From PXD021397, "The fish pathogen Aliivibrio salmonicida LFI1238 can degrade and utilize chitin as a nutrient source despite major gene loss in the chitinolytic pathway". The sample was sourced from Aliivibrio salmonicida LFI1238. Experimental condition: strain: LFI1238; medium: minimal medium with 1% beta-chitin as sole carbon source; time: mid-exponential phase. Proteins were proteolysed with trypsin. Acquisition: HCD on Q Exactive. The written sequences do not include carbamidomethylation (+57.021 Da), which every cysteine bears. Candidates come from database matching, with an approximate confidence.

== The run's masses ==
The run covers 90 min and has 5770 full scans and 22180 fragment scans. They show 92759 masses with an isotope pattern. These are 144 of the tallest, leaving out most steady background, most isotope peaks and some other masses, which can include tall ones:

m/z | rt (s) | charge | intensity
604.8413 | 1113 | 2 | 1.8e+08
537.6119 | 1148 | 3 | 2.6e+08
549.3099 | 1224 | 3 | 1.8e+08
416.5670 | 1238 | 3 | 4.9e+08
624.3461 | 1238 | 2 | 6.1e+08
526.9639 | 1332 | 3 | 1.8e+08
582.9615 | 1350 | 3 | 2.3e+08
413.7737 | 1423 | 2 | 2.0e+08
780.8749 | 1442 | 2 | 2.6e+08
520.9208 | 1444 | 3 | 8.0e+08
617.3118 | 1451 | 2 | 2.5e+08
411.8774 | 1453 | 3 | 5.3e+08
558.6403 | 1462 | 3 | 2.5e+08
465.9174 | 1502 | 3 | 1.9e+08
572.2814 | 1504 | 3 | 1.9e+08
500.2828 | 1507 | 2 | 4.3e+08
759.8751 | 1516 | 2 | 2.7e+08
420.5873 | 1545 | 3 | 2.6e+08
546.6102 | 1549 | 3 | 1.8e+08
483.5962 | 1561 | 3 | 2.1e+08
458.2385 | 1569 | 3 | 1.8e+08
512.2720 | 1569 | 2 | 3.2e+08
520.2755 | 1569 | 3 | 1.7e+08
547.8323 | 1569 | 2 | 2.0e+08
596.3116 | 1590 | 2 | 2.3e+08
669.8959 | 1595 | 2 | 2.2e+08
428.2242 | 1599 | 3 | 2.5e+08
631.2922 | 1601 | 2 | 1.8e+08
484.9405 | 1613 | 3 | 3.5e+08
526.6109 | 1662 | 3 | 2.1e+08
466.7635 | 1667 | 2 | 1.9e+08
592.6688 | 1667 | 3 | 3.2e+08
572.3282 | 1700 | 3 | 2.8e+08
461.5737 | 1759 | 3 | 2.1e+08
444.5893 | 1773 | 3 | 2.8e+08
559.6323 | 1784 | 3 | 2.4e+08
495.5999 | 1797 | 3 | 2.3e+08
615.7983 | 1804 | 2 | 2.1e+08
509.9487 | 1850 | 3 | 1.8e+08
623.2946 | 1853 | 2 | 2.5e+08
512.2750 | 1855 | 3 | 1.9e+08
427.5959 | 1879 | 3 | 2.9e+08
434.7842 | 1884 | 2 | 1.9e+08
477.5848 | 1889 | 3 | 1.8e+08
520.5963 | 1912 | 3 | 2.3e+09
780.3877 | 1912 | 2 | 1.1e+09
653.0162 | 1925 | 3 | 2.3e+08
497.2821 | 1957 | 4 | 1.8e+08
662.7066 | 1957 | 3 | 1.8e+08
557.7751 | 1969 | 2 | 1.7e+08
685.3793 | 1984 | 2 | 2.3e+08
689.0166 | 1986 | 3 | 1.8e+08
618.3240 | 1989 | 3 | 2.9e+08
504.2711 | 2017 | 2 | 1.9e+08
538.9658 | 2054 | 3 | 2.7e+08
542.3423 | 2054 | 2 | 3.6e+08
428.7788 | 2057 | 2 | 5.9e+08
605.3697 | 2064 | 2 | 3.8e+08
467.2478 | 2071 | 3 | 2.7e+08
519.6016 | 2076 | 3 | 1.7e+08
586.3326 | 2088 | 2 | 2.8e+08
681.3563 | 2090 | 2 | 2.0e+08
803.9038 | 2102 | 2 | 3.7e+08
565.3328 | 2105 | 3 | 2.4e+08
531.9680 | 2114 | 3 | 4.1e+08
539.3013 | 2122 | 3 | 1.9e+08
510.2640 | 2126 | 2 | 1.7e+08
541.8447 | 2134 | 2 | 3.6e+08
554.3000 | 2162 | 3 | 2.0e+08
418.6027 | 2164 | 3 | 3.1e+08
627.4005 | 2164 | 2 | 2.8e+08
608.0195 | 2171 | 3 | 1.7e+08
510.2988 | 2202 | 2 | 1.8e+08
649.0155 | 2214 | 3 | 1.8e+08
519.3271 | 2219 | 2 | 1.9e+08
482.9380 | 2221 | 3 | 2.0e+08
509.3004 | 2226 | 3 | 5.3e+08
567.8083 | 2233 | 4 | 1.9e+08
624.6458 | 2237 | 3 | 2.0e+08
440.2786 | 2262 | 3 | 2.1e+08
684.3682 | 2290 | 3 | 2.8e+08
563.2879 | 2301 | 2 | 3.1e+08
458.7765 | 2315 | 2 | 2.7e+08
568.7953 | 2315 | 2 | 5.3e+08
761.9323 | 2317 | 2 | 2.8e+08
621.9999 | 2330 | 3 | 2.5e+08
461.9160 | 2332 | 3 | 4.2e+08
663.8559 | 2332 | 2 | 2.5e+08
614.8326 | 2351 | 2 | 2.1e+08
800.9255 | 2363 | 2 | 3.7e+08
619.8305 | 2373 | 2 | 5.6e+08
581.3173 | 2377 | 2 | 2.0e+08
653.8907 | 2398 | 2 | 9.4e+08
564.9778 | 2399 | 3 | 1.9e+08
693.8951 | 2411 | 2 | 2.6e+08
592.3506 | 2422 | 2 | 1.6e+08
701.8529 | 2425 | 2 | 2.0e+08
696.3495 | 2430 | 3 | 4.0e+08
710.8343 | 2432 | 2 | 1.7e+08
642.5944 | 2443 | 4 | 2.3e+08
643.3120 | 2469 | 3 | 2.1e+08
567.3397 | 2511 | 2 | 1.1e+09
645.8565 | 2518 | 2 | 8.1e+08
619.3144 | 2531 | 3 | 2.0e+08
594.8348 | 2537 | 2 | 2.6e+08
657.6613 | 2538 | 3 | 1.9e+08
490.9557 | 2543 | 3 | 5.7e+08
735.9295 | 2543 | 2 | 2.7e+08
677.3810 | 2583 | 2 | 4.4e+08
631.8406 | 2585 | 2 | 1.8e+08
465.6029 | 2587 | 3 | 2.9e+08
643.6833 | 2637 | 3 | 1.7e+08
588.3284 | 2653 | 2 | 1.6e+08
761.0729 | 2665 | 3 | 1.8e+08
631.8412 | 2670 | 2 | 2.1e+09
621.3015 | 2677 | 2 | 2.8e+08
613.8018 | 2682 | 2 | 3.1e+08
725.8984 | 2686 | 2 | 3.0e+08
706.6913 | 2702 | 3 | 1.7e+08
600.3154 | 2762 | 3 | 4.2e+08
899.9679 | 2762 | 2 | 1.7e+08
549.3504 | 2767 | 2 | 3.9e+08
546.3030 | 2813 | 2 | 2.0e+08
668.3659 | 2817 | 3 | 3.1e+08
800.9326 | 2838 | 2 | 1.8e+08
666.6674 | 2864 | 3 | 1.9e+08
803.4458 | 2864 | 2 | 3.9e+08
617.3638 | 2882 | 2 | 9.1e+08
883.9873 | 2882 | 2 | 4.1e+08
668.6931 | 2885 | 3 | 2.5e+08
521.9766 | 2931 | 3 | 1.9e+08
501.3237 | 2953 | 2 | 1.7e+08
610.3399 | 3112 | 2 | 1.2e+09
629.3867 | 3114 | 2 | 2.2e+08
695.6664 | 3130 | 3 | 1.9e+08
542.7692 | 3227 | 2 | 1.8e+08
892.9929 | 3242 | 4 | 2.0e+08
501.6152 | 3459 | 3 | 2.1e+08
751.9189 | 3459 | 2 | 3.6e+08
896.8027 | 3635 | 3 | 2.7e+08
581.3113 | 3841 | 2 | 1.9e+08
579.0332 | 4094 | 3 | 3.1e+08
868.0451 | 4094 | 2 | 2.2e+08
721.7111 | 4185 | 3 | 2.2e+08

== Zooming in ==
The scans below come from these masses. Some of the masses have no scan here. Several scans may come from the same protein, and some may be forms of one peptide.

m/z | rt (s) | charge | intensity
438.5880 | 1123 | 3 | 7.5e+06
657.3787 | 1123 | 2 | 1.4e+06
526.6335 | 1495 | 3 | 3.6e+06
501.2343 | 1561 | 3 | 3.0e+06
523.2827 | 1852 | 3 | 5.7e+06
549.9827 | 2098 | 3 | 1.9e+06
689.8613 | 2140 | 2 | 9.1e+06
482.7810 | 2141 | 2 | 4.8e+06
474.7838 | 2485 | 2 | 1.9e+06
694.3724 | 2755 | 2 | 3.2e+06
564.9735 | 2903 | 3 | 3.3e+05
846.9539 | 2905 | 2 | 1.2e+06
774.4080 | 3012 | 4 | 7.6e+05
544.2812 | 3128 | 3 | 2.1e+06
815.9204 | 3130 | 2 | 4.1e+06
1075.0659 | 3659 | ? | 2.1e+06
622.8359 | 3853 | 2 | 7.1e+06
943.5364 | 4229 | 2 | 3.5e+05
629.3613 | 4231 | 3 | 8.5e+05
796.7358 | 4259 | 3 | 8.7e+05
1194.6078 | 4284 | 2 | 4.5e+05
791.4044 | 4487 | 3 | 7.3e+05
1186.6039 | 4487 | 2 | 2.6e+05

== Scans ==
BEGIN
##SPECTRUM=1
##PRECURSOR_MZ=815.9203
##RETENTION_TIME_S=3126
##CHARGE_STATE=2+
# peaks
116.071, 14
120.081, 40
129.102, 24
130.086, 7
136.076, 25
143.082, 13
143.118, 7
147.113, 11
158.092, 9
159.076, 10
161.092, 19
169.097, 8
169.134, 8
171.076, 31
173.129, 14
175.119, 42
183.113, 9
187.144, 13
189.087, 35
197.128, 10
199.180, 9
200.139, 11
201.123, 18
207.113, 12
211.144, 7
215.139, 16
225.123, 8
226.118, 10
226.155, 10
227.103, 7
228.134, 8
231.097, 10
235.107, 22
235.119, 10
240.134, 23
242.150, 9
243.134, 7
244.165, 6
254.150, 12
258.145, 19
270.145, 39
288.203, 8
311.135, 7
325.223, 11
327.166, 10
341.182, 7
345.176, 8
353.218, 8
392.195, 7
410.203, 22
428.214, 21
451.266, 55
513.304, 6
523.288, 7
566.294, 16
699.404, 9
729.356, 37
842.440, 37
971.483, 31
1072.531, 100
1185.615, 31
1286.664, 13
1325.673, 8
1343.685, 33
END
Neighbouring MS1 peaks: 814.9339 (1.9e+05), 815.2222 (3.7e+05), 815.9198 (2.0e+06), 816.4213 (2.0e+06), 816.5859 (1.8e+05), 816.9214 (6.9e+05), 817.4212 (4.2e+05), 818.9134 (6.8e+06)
Sequence: STVGTITEIYDYLR
How sure: 99%
From: UvrABC system protein A (uvrA, B6EM51)
Interpreted peaks:
136.076 Y immonium
158.092 y1-NH3
159.076 internal GT
161.092 a2
171.076 b2-H2O
173.129 internal TV-CO
175.119 y1
183.113 internal TV-H2O
187.144 internal TI-CO
189.087 b2
197.128 internal TI-H2O
201.123 internal TV
215.139 internal TI
225.123 internal EI-H2O
231.097 internal TE
240.134 internal TVG-H2O
243.134 internal EI
258.145 internal TVG
270.145 b3-H2O
288.203 y2
327.166 b4-H2O
345.176 b4
428.214 b5-H2O
451.266 y3
566.294 y4
729.356 y5
842.440 y6
971.483 y7
1072.531 y8
1185.615 y9
1286.664 y10
1325.673 y11-H2O
1343.685 y11

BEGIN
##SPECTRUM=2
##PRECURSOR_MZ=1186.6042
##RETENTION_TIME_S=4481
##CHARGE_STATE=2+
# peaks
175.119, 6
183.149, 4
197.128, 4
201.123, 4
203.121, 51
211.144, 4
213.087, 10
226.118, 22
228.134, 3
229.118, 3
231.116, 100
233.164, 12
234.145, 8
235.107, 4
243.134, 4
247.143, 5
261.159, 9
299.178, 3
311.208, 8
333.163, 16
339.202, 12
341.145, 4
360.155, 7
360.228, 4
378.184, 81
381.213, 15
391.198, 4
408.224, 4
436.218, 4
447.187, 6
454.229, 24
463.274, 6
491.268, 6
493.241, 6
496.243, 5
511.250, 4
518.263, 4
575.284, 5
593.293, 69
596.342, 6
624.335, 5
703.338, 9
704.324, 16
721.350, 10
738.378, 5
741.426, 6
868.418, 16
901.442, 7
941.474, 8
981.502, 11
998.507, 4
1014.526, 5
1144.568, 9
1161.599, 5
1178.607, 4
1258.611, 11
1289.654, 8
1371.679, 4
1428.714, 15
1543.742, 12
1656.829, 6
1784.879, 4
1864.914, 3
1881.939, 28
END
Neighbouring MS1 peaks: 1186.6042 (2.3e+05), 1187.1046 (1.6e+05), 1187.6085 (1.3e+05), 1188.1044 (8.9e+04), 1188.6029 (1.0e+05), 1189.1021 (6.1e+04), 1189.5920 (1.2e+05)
Sequence: MVFLPGALDGLNYLFQPDFSK
How sure: 99%
From: Transporter (VSAL_I2254, B6EJ13)
Interpreted peaks:
183.149 internal LP-CO
201.123 internal LD-CO
203.121 a2
211.144 internal LP
213.087 internal PD
226.118 internal QP
228.134 internal LN
229.118 internal LD
231.116 b2
233.164 internal FL-CO
234.145 y2
235.107 internal FS
247.143 internal VF
261.159 internal FL
339.202 internal LPGA
341.145 internal QPD
360.155 internal PDF
360.228 internal VFL
378.184 b3
381.213 y3
391.198 internal LNY
447.187 internal PDFS
454.229 internal PGALD
463.274 a4
491.268 b4
496.243 y4
511.250 internal PGALDG
575.284 y5-H2O
593.293 y5
703.338 y6-H2O
704.324 y6-NH3
721.350 y6
868.418 y7
941.474 y17^2+
981.502 y8
1144.568 y9
1258.611 y10
1428.714 y12
1543.742 y13
1656.829 y14
1784.879 y16
1864.914 y17-NH3
1881.939 y17

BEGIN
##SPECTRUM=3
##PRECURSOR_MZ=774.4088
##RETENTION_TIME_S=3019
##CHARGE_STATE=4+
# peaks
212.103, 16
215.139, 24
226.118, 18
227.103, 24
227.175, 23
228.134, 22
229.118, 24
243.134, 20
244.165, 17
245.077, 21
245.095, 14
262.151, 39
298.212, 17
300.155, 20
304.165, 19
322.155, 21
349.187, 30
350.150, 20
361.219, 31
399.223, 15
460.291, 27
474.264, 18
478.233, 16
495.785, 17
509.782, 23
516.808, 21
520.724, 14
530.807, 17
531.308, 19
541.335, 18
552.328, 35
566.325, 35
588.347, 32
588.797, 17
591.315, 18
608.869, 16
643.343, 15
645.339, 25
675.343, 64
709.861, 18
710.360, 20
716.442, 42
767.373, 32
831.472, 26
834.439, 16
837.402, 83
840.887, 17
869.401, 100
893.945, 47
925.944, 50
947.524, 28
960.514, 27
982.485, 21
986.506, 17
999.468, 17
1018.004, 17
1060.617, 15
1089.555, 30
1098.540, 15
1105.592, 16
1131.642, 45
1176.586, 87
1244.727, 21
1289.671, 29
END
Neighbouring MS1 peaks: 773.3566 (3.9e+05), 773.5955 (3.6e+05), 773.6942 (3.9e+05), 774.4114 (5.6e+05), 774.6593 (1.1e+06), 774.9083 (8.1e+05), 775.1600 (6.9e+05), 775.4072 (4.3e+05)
Sequence: unidentified

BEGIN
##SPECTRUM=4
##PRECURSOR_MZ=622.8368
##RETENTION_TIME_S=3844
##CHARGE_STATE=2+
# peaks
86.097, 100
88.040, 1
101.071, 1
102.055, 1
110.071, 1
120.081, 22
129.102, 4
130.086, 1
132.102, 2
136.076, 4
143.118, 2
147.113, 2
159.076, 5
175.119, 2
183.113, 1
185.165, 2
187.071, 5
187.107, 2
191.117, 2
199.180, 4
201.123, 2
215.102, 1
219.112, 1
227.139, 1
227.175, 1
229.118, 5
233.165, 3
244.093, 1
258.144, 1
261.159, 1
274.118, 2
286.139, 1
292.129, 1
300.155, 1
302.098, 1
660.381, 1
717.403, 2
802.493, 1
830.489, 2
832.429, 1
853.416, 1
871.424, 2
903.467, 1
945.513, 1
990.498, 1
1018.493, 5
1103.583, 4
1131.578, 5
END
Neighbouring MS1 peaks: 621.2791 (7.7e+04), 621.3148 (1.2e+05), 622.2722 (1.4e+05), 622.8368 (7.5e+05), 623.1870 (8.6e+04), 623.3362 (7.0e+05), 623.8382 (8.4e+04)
Sequence: IGANLGNVEMVK
How sure: 25%
Alternative assignments: another sequence or form (75%)
From: Amidohydrolase (VSAL_I1326, B6EKC7), if the peptide is right
Interpreted peaks:
86.097 L/I immonium
102.055 E immonium
129.102 y1-H2O
130.086 y1-NH3
143.118 a2
147.113 y1
201.123 internal VE-CO
229.118 internal VE
1131.578 y11

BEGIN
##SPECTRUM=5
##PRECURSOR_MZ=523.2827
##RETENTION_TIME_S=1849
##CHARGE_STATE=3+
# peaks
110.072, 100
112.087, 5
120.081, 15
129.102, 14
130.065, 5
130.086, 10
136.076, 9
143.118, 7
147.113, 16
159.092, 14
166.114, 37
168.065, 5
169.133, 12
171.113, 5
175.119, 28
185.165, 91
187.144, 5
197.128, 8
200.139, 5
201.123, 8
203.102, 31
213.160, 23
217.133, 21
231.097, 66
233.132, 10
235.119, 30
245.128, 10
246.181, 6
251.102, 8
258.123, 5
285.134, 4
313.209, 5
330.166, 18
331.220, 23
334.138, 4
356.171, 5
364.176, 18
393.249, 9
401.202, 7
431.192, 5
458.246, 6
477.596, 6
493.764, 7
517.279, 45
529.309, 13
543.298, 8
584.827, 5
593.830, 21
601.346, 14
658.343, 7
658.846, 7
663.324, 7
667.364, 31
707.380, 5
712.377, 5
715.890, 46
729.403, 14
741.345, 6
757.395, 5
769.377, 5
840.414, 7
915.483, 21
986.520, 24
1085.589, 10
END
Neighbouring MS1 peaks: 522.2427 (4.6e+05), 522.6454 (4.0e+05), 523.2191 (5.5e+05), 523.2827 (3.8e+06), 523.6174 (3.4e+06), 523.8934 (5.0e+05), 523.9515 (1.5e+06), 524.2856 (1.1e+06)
Sequence: HPFEGILNTLDRR
How sure: 99%
From: UvrABC system protein A (uvrA, B6EM51)
Interpreted peaks:
110.072 H immonium
112.087 R-NH3 immonium
120.081 F immonium
143.118 internal GI-CO
166.114 y2^2+
171.113 internal GI
175.119 y1
217.133 internal PF-CO
235.119 b2
245.128 internal PF
313.209 y2-H2O
330.166 internal TLD
331.220 y2
334.138 internal FEG
364.176 b3-H2O
431.192 internal PFEG
477.596 y12^3+
517.279 prec-H2O^3+
529.309 y9^2+
584.827 y10-H2O^2+
593.830 y10^2+
658.846 y11-NH3^2+
663.324 b6-H2O
667.364 y11^2+
707.380 y12-NH3^2+
715.890 y12^2+
757.395 y6-NH3

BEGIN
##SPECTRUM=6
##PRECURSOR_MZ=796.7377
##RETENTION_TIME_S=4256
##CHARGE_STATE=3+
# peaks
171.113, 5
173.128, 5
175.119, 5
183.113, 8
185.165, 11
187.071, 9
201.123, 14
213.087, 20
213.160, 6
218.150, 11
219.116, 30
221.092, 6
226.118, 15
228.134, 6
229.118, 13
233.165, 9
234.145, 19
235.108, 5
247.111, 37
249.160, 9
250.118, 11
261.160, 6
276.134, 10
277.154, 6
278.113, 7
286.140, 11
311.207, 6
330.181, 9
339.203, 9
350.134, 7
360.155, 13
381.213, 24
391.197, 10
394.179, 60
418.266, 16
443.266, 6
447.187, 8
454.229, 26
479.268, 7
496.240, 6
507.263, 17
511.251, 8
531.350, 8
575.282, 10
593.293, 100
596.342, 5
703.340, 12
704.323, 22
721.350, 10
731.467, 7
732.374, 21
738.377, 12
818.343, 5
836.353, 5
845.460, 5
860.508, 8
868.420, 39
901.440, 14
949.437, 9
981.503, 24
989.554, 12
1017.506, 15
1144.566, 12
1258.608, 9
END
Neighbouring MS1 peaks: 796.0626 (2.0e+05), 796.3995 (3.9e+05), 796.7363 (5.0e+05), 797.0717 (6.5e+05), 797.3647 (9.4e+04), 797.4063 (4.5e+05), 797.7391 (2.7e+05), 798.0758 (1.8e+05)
Relative to scan 2, the neutral mass is about 16.00 Da heavier. Shared peaks include scan 2's y3, y4, y5, y6, y7, y8, y9 and y10. Shifted by that mass: scan 2's b2 to 247.111, b3 to 394.179, b4 to 507.263.
Sequence: M(+15.99)VFLPGALDGLNYLFQPDFSK
How sure: 99%
From: Transporter (VSAL_I2254, B6EJ13)
Interpreted peaks:
171.113 internal GL
183.113 b2-CH4SO
201.123 internal LD-CO
213.087 internal PD
219.116 a2
226.118 internal QP
228.134 internal LN
229.118 internal LD
233.165 internal FL-CO
234.145 y2
235.108 internal FS
247.111 b2
249.160 internal YL-CO
250.118 internal NY-CO
261.160 internal FL
276.134 internal FQ
277.154 internal YL
278.113 internal NY
286.140 internal LDG
330.181 b3-CH4SO
339.203 internal LPGA
350.134 internal DFS
360.155 internal PDF
381.213 y3
391.197 internal LNY
394.179 b3
443.266 b4-CH4SO
447.187 internal PDFS
454.229 internal PGALD
479.268 a4
496.240 y4
507.263 b4
511.251 internal PGALDG
575.282 y5-H2O
593.293 y5
703.340 y6-H2O
704.323 y6-NH3
721.350 y6
732.374 b7
845.460 b8
868.420 y7
981.503 y8
1017.506 b10
1144.566 y9
1258.608 y10
Looks chimeric with: M(+15.99)PTM(+15.99)IETLYGEVEESILSIAK, charge 3, m/z 796.06; its peaks: y2 218.150, y4 418.266, y5 531.350, y7 731.467, b7 836.353, y8 860.508, b8 949.437, y9 989.554

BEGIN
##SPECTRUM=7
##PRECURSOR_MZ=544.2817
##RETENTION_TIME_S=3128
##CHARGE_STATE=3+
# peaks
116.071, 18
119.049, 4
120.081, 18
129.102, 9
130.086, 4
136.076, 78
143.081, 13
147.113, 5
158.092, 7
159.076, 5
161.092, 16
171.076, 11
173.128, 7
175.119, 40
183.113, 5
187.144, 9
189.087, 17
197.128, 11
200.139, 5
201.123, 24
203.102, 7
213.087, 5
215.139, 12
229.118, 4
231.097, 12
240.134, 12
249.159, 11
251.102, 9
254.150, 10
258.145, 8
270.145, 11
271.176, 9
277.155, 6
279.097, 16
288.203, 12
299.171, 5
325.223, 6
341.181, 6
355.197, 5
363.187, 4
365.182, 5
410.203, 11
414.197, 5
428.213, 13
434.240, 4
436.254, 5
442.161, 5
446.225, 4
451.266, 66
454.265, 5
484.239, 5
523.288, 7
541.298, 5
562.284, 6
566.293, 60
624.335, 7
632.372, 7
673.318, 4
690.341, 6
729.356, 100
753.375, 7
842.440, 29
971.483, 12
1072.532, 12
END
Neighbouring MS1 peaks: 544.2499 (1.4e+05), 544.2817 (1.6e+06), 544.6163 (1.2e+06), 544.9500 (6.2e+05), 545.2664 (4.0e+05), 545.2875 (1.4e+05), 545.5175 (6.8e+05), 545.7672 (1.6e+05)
The same neutral mass as scan 1, in a different charge state and at about the same time. Recurring here: that scan's y1, y2, y3, y4, y5, y6, y7 and y8.
Sequence: STVGTITEIYDYLR
How sure: 99%
From: UvrABC system protein A (uvrA, B6EM51)
Interpreted peaks:
136.076 Y immonium
158.092 y1-NH3
159.076 internal GT
161.092 a2
171.076 b2-H2O
173.128 internal TV-CO
175.119 y1
183.113 internal TV-H2O
187.144 internal TI-CO
189.087 b2
197.128 internal TI-H2O
201.123 internal TV
203.102 internal TE-CO
213.087 internal TE-H2O
215.139 internal TI
231.097 internal TE
240.134 internal TVG-H2O
249.159 internal IY-CO
251.102 internal YD-CO
258.145 internal TVG
270.145 b3-H2O
271.176 y2-NH3
277.155 internal IY
279.097 internal YD
288.203 y2
365.182 y5^2+
428.213 b5-H2O
434.240 y3-NH3
442.161 internal YDY
446.225 b5
451.266 y3
541.298 b6-H2O
566.293 y4
729.356 y5
842.440 y6
971.483 y7
1072.532 y8

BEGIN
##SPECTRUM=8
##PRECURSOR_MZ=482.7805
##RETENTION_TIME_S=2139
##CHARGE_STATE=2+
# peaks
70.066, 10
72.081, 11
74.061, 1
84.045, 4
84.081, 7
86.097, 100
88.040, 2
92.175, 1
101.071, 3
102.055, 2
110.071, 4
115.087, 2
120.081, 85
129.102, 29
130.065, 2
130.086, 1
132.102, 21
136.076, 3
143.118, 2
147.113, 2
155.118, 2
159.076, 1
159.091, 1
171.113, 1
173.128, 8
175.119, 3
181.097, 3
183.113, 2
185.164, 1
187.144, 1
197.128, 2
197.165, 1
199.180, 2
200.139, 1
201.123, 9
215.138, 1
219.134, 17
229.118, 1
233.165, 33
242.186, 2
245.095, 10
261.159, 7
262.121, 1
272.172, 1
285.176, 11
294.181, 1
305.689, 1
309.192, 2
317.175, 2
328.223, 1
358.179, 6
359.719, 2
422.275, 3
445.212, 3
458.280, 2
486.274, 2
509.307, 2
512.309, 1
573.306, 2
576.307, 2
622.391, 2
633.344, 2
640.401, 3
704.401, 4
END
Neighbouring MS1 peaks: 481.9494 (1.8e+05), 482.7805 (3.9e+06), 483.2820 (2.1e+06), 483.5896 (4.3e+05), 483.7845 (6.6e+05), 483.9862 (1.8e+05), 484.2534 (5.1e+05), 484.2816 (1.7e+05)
Sequence: FLKPM(+15.99)LSL
How sure: 99%
From: UvrABC system protein A (uvrA, B6EM51)
Interpreted peaks:
70.066 P immonium
84.081 K-NH3 immonium
86.097 L/I immonium
120.081 F immonium
132.102 y1
201.123 y2-H2O
219.134 y2
233.165 a2
242.186 internal LK
245.095 internal PM(+15.99)
261.159 b2
317.175 b5^2+
358.179 internal PM(+15.99)L
445.212 internal PM(+15.99)LS
486.274 internal LKPM(+15.99)
512.309 y5-CH4SO
576.307 y5
633.344 b5
640.401 y6-CH4SO
704.401 y6

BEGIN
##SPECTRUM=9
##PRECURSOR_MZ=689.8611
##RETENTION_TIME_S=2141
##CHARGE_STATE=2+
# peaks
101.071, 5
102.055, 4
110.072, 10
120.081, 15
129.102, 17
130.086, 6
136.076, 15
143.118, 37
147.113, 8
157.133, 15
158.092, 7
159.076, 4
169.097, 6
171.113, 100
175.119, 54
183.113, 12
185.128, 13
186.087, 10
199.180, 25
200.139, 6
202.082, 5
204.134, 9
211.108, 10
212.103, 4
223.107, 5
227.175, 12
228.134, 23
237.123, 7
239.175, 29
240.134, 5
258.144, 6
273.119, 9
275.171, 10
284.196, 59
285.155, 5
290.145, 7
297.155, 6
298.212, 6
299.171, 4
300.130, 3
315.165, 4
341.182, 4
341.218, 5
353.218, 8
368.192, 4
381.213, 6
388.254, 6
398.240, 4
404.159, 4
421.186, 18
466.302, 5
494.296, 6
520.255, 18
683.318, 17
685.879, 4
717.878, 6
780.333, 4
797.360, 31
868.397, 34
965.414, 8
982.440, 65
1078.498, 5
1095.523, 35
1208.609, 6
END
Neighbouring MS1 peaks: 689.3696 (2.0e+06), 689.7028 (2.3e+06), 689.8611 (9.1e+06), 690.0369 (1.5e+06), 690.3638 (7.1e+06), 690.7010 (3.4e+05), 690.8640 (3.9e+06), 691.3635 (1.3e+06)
Sequence: VAILNANYVMDR
How sure: 99%
From: Glycine dehydrogenase (decarboxylating) (gcvP, B6ES35)
Interpreted peaks:
136.076 Y immonium
143.118 a2
157.133 internal AI-CO
158.092 y1-NH3
171.113 b2
175.119 y1
185.128 internal AI
186.087 internal NA
199.180 internal IL-CO
200.139 internal LN-CO
227.175 internal IL
228.134 internal LN
273.119 y2-NH3
284.196 b3
290.145 y2
298.212 internal AIL
299.171 internal LNA
300.130 internal NAN
341.218 internal ILN
404.159 y3-NH3
421.186 y3
494.296 b5-NH3
520.255 y4
683.318 y5
780.333 y6-NH3
797.360 y6
868.397 y7
965.414 y8-NH3
982.440 y8
1078.498 y9-NH3
1095.523 y9
1208.609 y10

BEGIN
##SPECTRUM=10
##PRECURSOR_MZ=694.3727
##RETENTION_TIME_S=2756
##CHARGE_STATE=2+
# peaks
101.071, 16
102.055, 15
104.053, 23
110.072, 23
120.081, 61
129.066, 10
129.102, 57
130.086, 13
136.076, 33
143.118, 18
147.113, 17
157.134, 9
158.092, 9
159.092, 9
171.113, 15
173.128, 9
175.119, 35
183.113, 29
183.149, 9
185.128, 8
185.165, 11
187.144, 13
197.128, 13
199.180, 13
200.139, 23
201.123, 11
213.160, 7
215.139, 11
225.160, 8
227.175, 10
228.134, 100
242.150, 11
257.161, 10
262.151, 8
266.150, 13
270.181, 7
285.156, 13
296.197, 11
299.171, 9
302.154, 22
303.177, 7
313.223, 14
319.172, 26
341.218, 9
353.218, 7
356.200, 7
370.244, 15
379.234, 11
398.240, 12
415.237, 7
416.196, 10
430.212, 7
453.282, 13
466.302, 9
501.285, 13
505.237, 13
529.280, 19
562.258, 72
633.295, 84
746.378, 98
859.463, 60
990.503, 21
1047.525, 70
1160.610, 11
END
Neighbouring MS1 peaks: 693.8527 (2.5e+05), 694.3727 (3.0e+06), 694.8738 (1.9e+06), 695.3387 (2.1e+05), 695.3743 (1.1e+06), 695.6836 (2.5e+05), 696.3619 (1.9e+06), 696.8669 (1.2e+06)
Sequence: unidentified

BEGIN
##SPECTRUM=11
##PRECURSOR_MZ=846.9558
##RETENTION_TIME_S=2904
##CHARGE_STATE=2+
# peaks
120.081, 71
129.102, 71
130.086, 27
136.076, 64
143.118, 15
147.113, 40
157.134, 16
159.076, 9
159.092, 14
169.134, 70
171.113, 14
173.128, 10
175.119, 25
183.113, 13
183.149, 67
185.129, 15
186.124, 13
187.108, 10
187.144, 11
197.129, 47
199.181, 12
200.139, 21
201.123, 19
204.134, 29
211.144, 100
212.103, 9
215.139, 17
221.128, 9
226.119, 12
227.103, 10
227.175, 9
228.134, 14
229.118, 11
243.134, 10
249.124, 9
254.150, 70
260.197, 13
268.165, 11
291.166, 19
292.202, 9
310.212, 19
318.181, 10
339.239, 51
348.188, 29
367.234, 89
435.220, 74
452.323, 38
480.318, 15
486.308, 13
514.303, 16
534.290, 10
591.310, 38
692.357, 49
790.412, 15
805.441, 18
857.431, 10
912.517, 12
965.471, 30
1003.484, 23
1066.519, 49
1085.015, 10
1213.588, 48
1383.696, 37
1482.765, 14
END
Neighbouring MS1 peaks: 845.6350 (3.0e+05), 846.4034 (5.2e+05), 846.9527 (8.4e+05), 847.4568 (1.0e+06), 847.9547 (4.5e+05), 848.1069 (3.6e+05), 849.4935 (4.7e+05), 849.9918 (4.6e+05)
Sequence: LPVGLFTCITGVSGSGK
How sure: 99%
From: UvrABC system protein A (uvrA, B6EM51)
Interpreted peaks:
120.081 F immonium
129.102 y1-H2O
130.086 y1-NH3
143.118 internal GL-CO
147.113 y1
159.076 internal TG
169.134 internal PV-CO
171.113 internal GL
183.149 a2
186.124 y2-H2O
187.108 y2-NH3
187.144 internal IT-CO
197.129 internal PV
204.134 y2
211.144 b2
215.139 internal IT
221.128 internal FT-CO
249.124 internal FT
254.150 internal PVG
291.166 y3
292.202 b3-H2O
310.212 b3
318.181 internal GLF
339.239 a4
348.188 y4
367.234 b4
435.220 y5
452.323 a5
480.318 b5
514.303 internal PVGLF
534.290 y6
591.310 y7
692.357 y8
790.412 y16^2+
805.441 y9
965.471 y10
1066.519 y11
1213.588 y12
1383.696 y14
1482.765 y15

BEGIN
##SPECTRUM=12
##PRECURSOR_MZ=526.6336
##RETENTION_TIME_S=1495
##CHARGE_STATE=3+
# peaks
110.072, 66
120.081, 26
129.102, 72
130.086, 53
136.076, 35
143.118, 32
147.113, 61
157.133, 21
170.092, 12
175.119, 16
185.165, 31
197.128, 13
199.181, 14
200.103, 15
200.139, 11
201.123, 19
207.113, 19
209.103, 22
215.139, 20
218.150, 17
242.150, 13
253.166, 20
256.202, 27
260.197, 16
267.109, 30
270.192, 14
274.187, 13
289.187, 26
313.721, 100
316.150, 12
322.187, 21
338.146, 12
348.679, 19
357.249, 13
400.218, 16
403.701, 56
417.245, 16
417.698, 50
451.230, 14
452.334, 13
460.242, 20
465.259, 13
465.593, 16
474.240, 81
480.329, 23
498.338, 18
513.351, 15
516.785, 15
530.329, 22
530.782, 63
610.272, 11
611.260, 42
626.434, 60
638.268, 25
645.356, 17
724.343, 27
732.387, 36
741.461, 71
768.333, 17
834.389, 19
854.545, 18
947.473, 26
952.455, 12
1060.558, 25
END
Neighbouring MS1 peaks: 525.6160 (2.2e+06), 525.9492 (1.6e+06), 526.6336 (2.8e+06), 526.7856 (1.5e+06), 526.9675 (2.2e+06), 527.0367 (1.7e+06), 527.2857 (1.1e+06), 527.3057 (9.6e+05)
Sequence: IAHECIIDIRPLK
How sure: 99%
From: Glycine dehydrogenase (decarboxylating) (gcvP, B6ES35)
Interpreted peaks:
110.072 H immonium
129.102 y1-H2O
130.086 y1-NH3
147.113 y1
157.133 a2
260.197 y2
313.721 y5^2+
322.187 b3
338.146 internal AHE
357.249 y3
451.230 b4
465.259 y11^3+
465.593 y11^3+ 13C
480.329 internal IRPL
513.351 y4
611.260 b5
626.434 y5
724.343 b6
741.461 y6
854.545 y7
952.455 b8
Looks chimeric with: AYEHHPVILIAQSDIQAAK, charge 4, m/z 526.79; its peaks: y2 218.150, y3 289.187, y4 417.245, y5 530.329, b5 638.268, y6 645.356, y7 732.387, b7 834.389, b8 947.473, b9 1060.558

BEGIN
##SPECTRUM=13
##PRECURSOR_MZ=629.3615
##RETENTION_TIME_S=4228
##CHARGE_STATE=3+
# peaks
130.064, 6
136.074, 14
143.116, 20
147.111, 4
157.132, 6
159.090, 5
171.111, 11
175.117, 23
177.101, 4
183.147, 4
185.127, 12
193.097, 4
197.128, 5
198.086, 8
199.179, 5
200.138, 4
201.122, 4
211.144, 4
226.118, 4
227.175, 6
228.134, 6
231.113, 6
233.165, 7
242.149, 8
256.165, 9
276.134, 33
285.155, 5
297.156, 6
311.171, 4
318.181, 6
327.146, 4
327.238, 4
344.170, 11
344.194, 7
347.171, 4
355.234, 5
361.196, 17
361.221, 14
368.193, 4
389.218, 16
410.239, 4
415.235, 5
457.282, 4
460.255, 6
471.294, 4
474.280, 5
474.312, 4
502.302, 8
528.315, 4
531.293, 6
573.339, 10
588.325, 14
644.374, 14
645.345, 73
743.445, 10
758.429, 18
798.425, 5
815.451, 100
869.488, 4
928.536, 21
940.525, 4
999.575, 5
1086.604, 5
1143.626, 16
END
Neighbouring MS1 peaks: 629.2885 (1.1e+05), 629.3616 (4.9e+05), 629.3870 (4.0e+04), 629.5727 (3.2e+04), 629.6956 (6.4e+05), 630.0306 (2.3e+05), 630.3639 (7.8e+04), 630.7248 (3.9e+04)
Sequence: AGFILAAVGSAIGLGNIWR
How sure: 99%
From: Transporter (VSAL_I2254, B6EJ13)
Interpreted peaks:
143.116 internal AV-CO
157.132 internal LA-CO
159.090 W immonium
171.111 internal AV
175.117 y1
185.127 internal LA
199.179 internal IL-CO
200.138 internal NI-CO
227.175 internal IL
228.134 internal NI
242.149 internal AAV
256.165 internal LAA
276.134 b3
285.155 internal LGN
318.181 internal GFI
344.170 y2-NH3
355.234 internal LAAV
361.196 y2
361.221 a4
389.218 b4
474.280 y3
502.302 b5
573.339 b6
588.325 y4
644.374 b7
645.345 y5
743.445 b8
758.429 y6
798.425 y7-NH3
815.451 y7
869.488 b10-H2O
928.536 y8
940.525 b11-H2O
999.575 y9
1086.604 y10
1143.626 y11

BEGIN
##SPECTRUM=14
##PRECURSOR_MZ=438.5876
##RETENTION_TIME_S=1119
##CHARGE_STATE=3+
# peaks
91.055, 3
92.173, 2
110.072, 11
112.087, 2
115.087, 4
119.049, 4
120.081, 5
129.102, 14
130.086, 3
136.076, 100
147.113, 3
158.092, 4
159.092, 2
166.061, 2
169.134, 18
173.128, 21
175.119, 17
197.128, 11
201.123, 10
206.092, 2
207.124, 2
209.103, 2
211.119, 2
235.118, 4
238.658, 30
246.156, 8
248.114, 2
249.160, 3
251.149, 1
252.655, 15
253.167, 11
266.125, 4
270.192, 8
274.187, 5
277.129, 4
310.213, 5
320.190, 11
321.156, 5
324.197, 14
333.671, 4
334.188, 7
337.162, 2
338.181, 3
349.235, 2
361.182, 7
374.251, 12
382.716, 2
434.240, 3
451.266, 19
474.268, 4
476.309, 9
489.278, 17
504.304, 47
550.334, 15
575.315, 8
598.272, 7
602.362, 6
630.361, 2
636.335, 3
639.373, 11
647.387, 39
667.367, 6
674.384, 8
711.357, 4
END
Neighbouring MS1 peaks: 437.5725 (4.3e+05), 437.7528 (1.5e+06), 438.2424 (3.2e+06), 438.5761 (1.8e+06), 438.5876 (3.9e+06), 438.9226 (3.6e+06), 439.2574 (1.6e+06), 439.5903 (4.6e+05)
Sequence: LRPHYPVLYR
How sure: 99%
From: Glycine dehydrogenase (decarboxylating) (gcvP, B6ES35)
Interpreted peaks:
110.072 H immonium
112.087 R-NH3 immonium
136.076 Y immonium
158.092 y1-NH3
169.134 internal PV-CO
175.119 y1
197.128 internal PV
207.124 internal PH-CO
235.118 internal PH
252.655 b4^2+
253.167 b2-NH3
270.192 b2
310.213 internal PVL
321.156 y2-NH3
324.197 y5^2+
334.188 b5^2+
338.181 y2
349.235 b3-H2O
382.716 b6^2+
434.240 y3-NH3
451.266 y3
476.309 a4
504.304 b4
550.334 y4
630.361 y5-NH3
639.373 a5
647.387 y5
667.367 b5
Looks chimeric with: AGHAFNLLDARK, charge 3, m/z 438.24; its peaks: y1 147.113, b3 266.125, b4 337.162, y3 374.251, y4 489.278, b6 598.272, y5 602.362, b7 711.357

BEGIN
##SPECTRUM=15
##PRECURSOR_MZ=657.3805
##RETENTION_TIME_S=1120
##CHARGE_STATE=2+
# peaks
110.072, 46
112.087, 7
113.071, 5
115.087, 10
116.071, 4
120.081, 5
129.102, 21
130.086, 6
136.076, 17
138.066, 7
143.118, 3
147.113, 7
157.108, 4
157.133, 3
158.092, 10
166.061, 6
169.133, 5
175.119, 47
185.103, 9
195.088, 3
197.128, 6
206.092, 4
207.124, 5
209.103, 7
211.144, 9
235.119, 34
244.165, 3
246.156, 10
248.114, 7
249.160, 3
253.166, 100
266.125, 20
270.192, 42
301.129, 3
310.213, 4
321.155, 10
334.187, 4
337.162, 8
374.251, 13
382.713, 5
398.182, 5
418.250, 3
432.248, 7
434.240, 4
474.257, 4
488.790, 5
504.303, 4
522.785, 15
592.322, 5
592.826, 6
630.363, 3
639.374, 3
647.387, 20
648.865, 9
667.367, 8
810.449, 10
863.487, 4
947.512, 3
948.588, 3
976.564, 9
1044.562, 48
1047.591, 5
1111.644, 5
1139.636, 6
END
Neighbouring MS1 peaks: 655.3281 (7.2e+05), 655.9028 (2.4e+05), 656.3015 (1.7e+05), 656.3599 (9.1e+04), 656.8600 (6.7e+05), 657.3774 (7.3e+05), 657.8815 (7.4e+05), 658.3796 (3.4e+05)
Same neutral mass as scan 14, in a different charge state and at about the same time. Recurring here: that scan's b2, b4, b5, b5^2+, b6^2+, y1 and y5.
Sequence: LRPHYPVLYR
How sure: 99%
From: Glycine dehydrogenase (decarboxylating) (gcvP, B6ES35)
Interpreted peaks:
110.072 H immonium
112.087 R-NH3 immonium
136.076 Y immonium
157.108 y1-H2O
158.092 y1-NH3
169.133 internal PV-CO
175.119 y1
197.128 internal PV
207.124 internal PH-CO
235.119 internal PH
253.166 b2-NH3
270.192 b2
301.129 internal HY
310.213 internal PVL
321.155 y2-NH3
334.187 b5^2+
382.713 b6^2+
398.182 internal PHY
432.248 b7^2+
434.240 y3-NH3
474.257 y7^2+
488.790 b8^2+
504.303 b4
522.785 y8^2+
592.322 y9-NH3^2+
592.826 y9-NH3^2+ 13C
630.363 y5-NH3
639.374 a5
647.387 y5
648.865 prec-NH3^2+
667.367 b5
810.449 y6
863.487 b7
947.512 y7
976.564 b8
1044.562 y8
1111.644 a9
1139.636 b9
Looks chimeric with: AGHAFNLLDARK, charge 2, m/z 656.86; its peaks: y1 147.113, b3 266.125, b4 337.162, y3 374.251, y9 1047.591

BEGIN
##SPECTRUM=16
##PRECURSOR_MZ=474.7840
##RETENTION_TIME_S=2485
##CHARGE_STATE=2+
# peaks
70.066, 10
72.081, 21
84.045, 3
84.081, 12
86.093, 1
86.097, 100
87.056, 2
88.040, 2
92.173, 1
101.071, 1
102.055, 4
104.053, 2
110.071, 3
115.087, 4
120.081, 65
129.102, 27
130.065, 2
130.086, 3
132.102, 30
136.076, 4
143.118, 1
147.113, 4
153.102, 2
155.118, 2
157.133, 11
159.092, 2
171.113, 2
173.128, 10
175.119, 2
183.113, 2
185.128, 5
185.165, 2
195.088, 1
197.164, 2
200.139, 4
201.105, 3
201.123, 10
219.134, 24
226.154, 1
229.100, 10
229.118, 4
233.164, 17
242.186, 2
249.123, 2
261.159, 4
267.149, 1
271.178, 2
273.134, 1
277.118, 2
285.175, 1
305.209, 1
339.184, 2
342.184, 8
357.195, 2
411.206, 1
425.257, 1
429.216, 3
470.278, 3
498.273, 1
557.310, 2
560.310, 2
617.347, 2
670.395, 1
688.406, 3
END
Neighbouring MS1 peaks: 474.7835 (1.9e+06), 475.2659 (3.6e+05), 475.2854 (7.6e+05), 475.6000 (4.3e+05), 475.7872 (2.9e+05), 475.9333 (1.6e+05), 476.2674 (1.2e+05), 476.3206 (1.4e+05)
Compared with scan 8, the neutral mass is about 15.99 Da lighter. Shared peaks include that scan's b2, y1 and y2. Moved by the same mass: that scan's b5 to 617.347, y5 to 560.310, y6 to 688.406.
Sequence: FLKPMLSL
How sure: 99%
From: UvrABC system protein A (uvrA, B6EM51)
Interpreted peaks:
70.066 P immonium
84.081 K-NH3 immonium
86.097 L/I immonium
104.053 M immonium
120.081 F immonium
132.102 y1
201.105 internal PM-CO
201.123 y2-H2O
219.134 y2
226.154 internal KP
229.100 internal PM
233.164 a2
242.186 internal LK
261.159 b2
342.184 internal PML
357.195 internal KPM
429.216 internal PMLS
470.278 internal LKPM
560.310 y5
617.347 b5
670.395 y6-H2O
688.406 y6

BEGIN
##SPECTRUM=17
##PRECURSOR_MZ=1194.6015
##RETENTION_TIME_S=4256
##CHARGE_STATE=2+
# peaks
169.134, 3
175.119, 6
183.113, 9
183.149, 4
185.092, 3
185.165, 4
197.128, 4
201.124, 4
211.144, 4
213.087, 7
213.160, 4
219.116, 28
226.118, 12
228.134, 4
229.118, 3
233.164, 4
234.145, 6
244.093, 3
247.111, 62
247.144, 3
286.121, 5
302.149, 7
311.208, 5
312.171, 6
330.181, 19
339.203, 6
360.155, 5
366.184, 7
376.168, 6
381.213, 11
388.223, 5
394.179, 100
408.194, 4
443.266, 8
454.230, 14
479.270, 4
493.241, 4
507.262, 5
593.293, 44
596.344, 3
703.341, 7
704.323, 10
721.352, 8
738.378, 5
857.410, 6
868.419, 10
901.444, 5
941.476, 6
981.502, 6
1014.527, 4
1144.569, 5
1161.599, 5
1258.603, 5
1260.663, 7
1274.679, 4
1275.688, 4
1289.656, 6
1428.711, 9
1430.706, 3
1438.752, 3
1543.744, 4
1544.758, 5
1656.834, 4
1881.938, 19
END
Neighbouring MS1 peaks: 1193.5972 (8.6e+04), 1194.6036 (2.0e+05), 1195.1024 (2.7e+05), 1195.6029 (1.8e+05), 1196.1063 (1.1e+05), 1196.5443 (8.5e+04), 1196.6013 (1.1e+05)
The same neutral mass as scan 6, at another charge and at about the same time. Recurring here: that scan's y2, y3, y5, y6, y7, y8, y9 and y10.
Sequence: M(+15.99)VFLPGALDGLNYLFQPDFSK
How sure: 99%
From: Transporter (VSAL_I2254, B6EJ13)
Interpreted peaks:
183.113 b2-CH4SO
183.149 internal LP-CO
185.092 internal PD-CO
201.124 internal LD-CO
211.144 internal LP
213.087 internal PD
219.116 a2
226.118 internal QP
228.134 internal LN
229.118 internal LD
234.145 y2
247.111 b2
247.144 internal VF
330.181 b3-CH4SO
339.203 internal LPGA
360.155 internal PDF
366.184 a3
376.168 b3-H2O
381.213 y3
394.179 b3
443.266 b4-CH4SO
454.230 internal PGALD
479.270 a4
507.262 b4
593.293 y5
703.341 y6-H2O
704.323 y6-NH3
721.352 y6
868.419 y7
941.476 y17^2+
981.502 y8
1144.569 y9
1258.603 y10
1428.711 y12
1543.744 y13
1544.758 y13 13C
1656.834 y14
1881.938 y17

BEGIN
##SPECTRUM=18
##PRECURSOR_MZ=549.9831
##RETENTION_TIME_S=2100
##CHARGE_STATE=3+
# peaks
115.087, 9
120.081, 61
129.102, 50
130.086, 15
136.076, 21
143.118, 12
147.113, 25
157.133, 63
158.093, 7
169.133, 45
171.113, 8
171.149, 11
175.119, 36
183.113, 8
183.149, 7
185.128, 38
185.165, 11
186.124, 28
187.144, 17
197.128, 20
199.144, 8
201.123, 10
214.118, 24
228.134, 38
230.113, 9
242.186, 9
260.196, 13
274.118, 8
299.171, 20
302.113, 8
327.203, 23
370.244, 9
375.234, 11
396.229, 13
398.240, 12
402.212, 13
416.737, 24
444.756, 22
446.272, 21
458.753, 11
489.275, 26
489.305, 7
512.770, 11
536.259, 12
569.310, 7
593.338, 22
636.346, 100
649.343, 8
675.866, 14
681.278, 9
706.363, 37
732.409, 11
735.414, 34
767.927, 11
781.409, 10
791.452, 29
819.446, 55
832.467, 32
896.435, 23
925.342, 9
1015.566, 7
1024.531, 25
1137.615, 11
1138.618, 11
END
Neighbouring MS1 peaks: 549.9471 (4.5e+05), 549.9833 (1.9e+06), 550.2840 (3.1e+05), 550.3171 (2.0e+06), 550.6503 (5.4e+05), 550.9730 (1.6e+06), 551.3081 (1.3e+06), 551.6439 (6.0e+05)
Sequence: LAINVIKDYETQLK
How sure: 99%
From: Sodium/alanine symporter (VSAL_I2493, B6EKJ7)
Interpreted peaks:
129.102 y1-H2O
130.086 y1-NH3
136.076 Y immonium
147.113 y1
157.133 a2
185.128 b2
242.186 y2-H2O
260.196 y2
299.171 internal AIN
327.203 internal INV
370.244 y3-H2O
398.240 internal AINV
489.305 y4
512.770 y8^2+
569.310 y9^2+
675.866 y11^2+
732.409 y12^2+
767.927 y13^2+
781.409 y6
896.435 y7
1024.531 y8
1137.615 y9
1138.618 y9 13C

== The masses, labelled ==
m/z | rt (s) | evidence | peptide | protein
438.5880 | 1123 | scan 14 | LRPHYPVLYR | gcvP
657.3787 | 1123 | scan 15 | LRPHYPVLYR | gcvP
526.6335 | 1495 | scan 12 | IAHECIIDIRPLK | gcvP
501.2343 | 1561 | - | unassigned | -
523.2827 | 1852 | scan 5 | HPFEGILNTLDRR | uvrA
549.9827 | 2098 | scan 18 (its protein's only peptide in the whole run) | LAINVIKDYETQLK | Sodium/alanine symporter (B6EKJ7) (rests on one peptide)
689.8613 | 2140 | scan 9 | VAILNANYVMDR | gcvP
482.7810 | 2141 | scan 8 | FLKPM(+15.99)LSL | uvrA
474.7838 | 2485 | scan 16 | FLKPMLSL | uvrA
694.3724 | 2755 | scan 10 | unassigned | -
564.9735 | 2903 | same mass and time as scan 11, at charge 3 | LPVGLFTCITGVSGSGK | uvrA
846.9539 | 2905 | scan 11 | LPVGLFTCITGVSGSGK | uvrA
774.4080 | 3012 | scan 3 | unassigned | -
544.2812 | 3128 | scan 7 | STVGTITEIYDYLR | uvrA
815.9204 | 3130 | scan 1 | STVGTITEIYDYLR | uvrA
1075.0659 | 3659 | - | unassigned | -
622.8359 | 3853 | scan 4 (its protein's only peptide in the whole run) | IGANLGNVEMVK (only a guess) | Amidohydrolase (B6EKC7), if the peptide is right (rests on one peptide)
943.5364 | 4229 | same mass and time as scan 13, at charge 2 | AGFILAAVGSAIGLGNIWR | Transporter (B6EJ13)
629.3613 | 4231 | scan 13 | AGFILAAVGSAIGLGNIWR | Transporter (B6EJ13)
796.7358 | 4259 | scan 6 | M(+15.99)VFLPGALDGLNYLFQPDFSK | Transporter (B6EJ13)
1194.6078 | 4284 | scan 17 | M(+15.99)VFLPGALDGLNYLFQPDFSK | Transporter (B6EJ13)
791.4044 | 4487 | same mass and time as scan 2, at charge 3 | MVFLPGALDGLNYLFQPDFSK | Transporter (B6EJ13)
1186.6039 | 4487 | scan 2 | MVFLPGALDGLNYLFQPDFSK | Transporter (B6EJ13)

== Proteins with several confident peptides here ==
- Scans 1, 5, 7, 8, 11 and 16: 4 peptides of UvrABC system protein A (uvrA, B6EM51). These scans cover residues 96-109, 372-384, 630-646 and 935-942 of its 942 residues.
- Scans 2, 6, 13 and 17: 2 peptides of Transporter (VSAL_I2254, B6EJ13). These scans cover residues 10-28 and 194-214 of its 488 residues.
- Scans 9, 12, 14 and 15: 3 peptides of Glycine dehydrogenase (decarboxylating) (gcvP, B6ES35). These scans cover residues 778-799 and 805-817 of its 955 residues.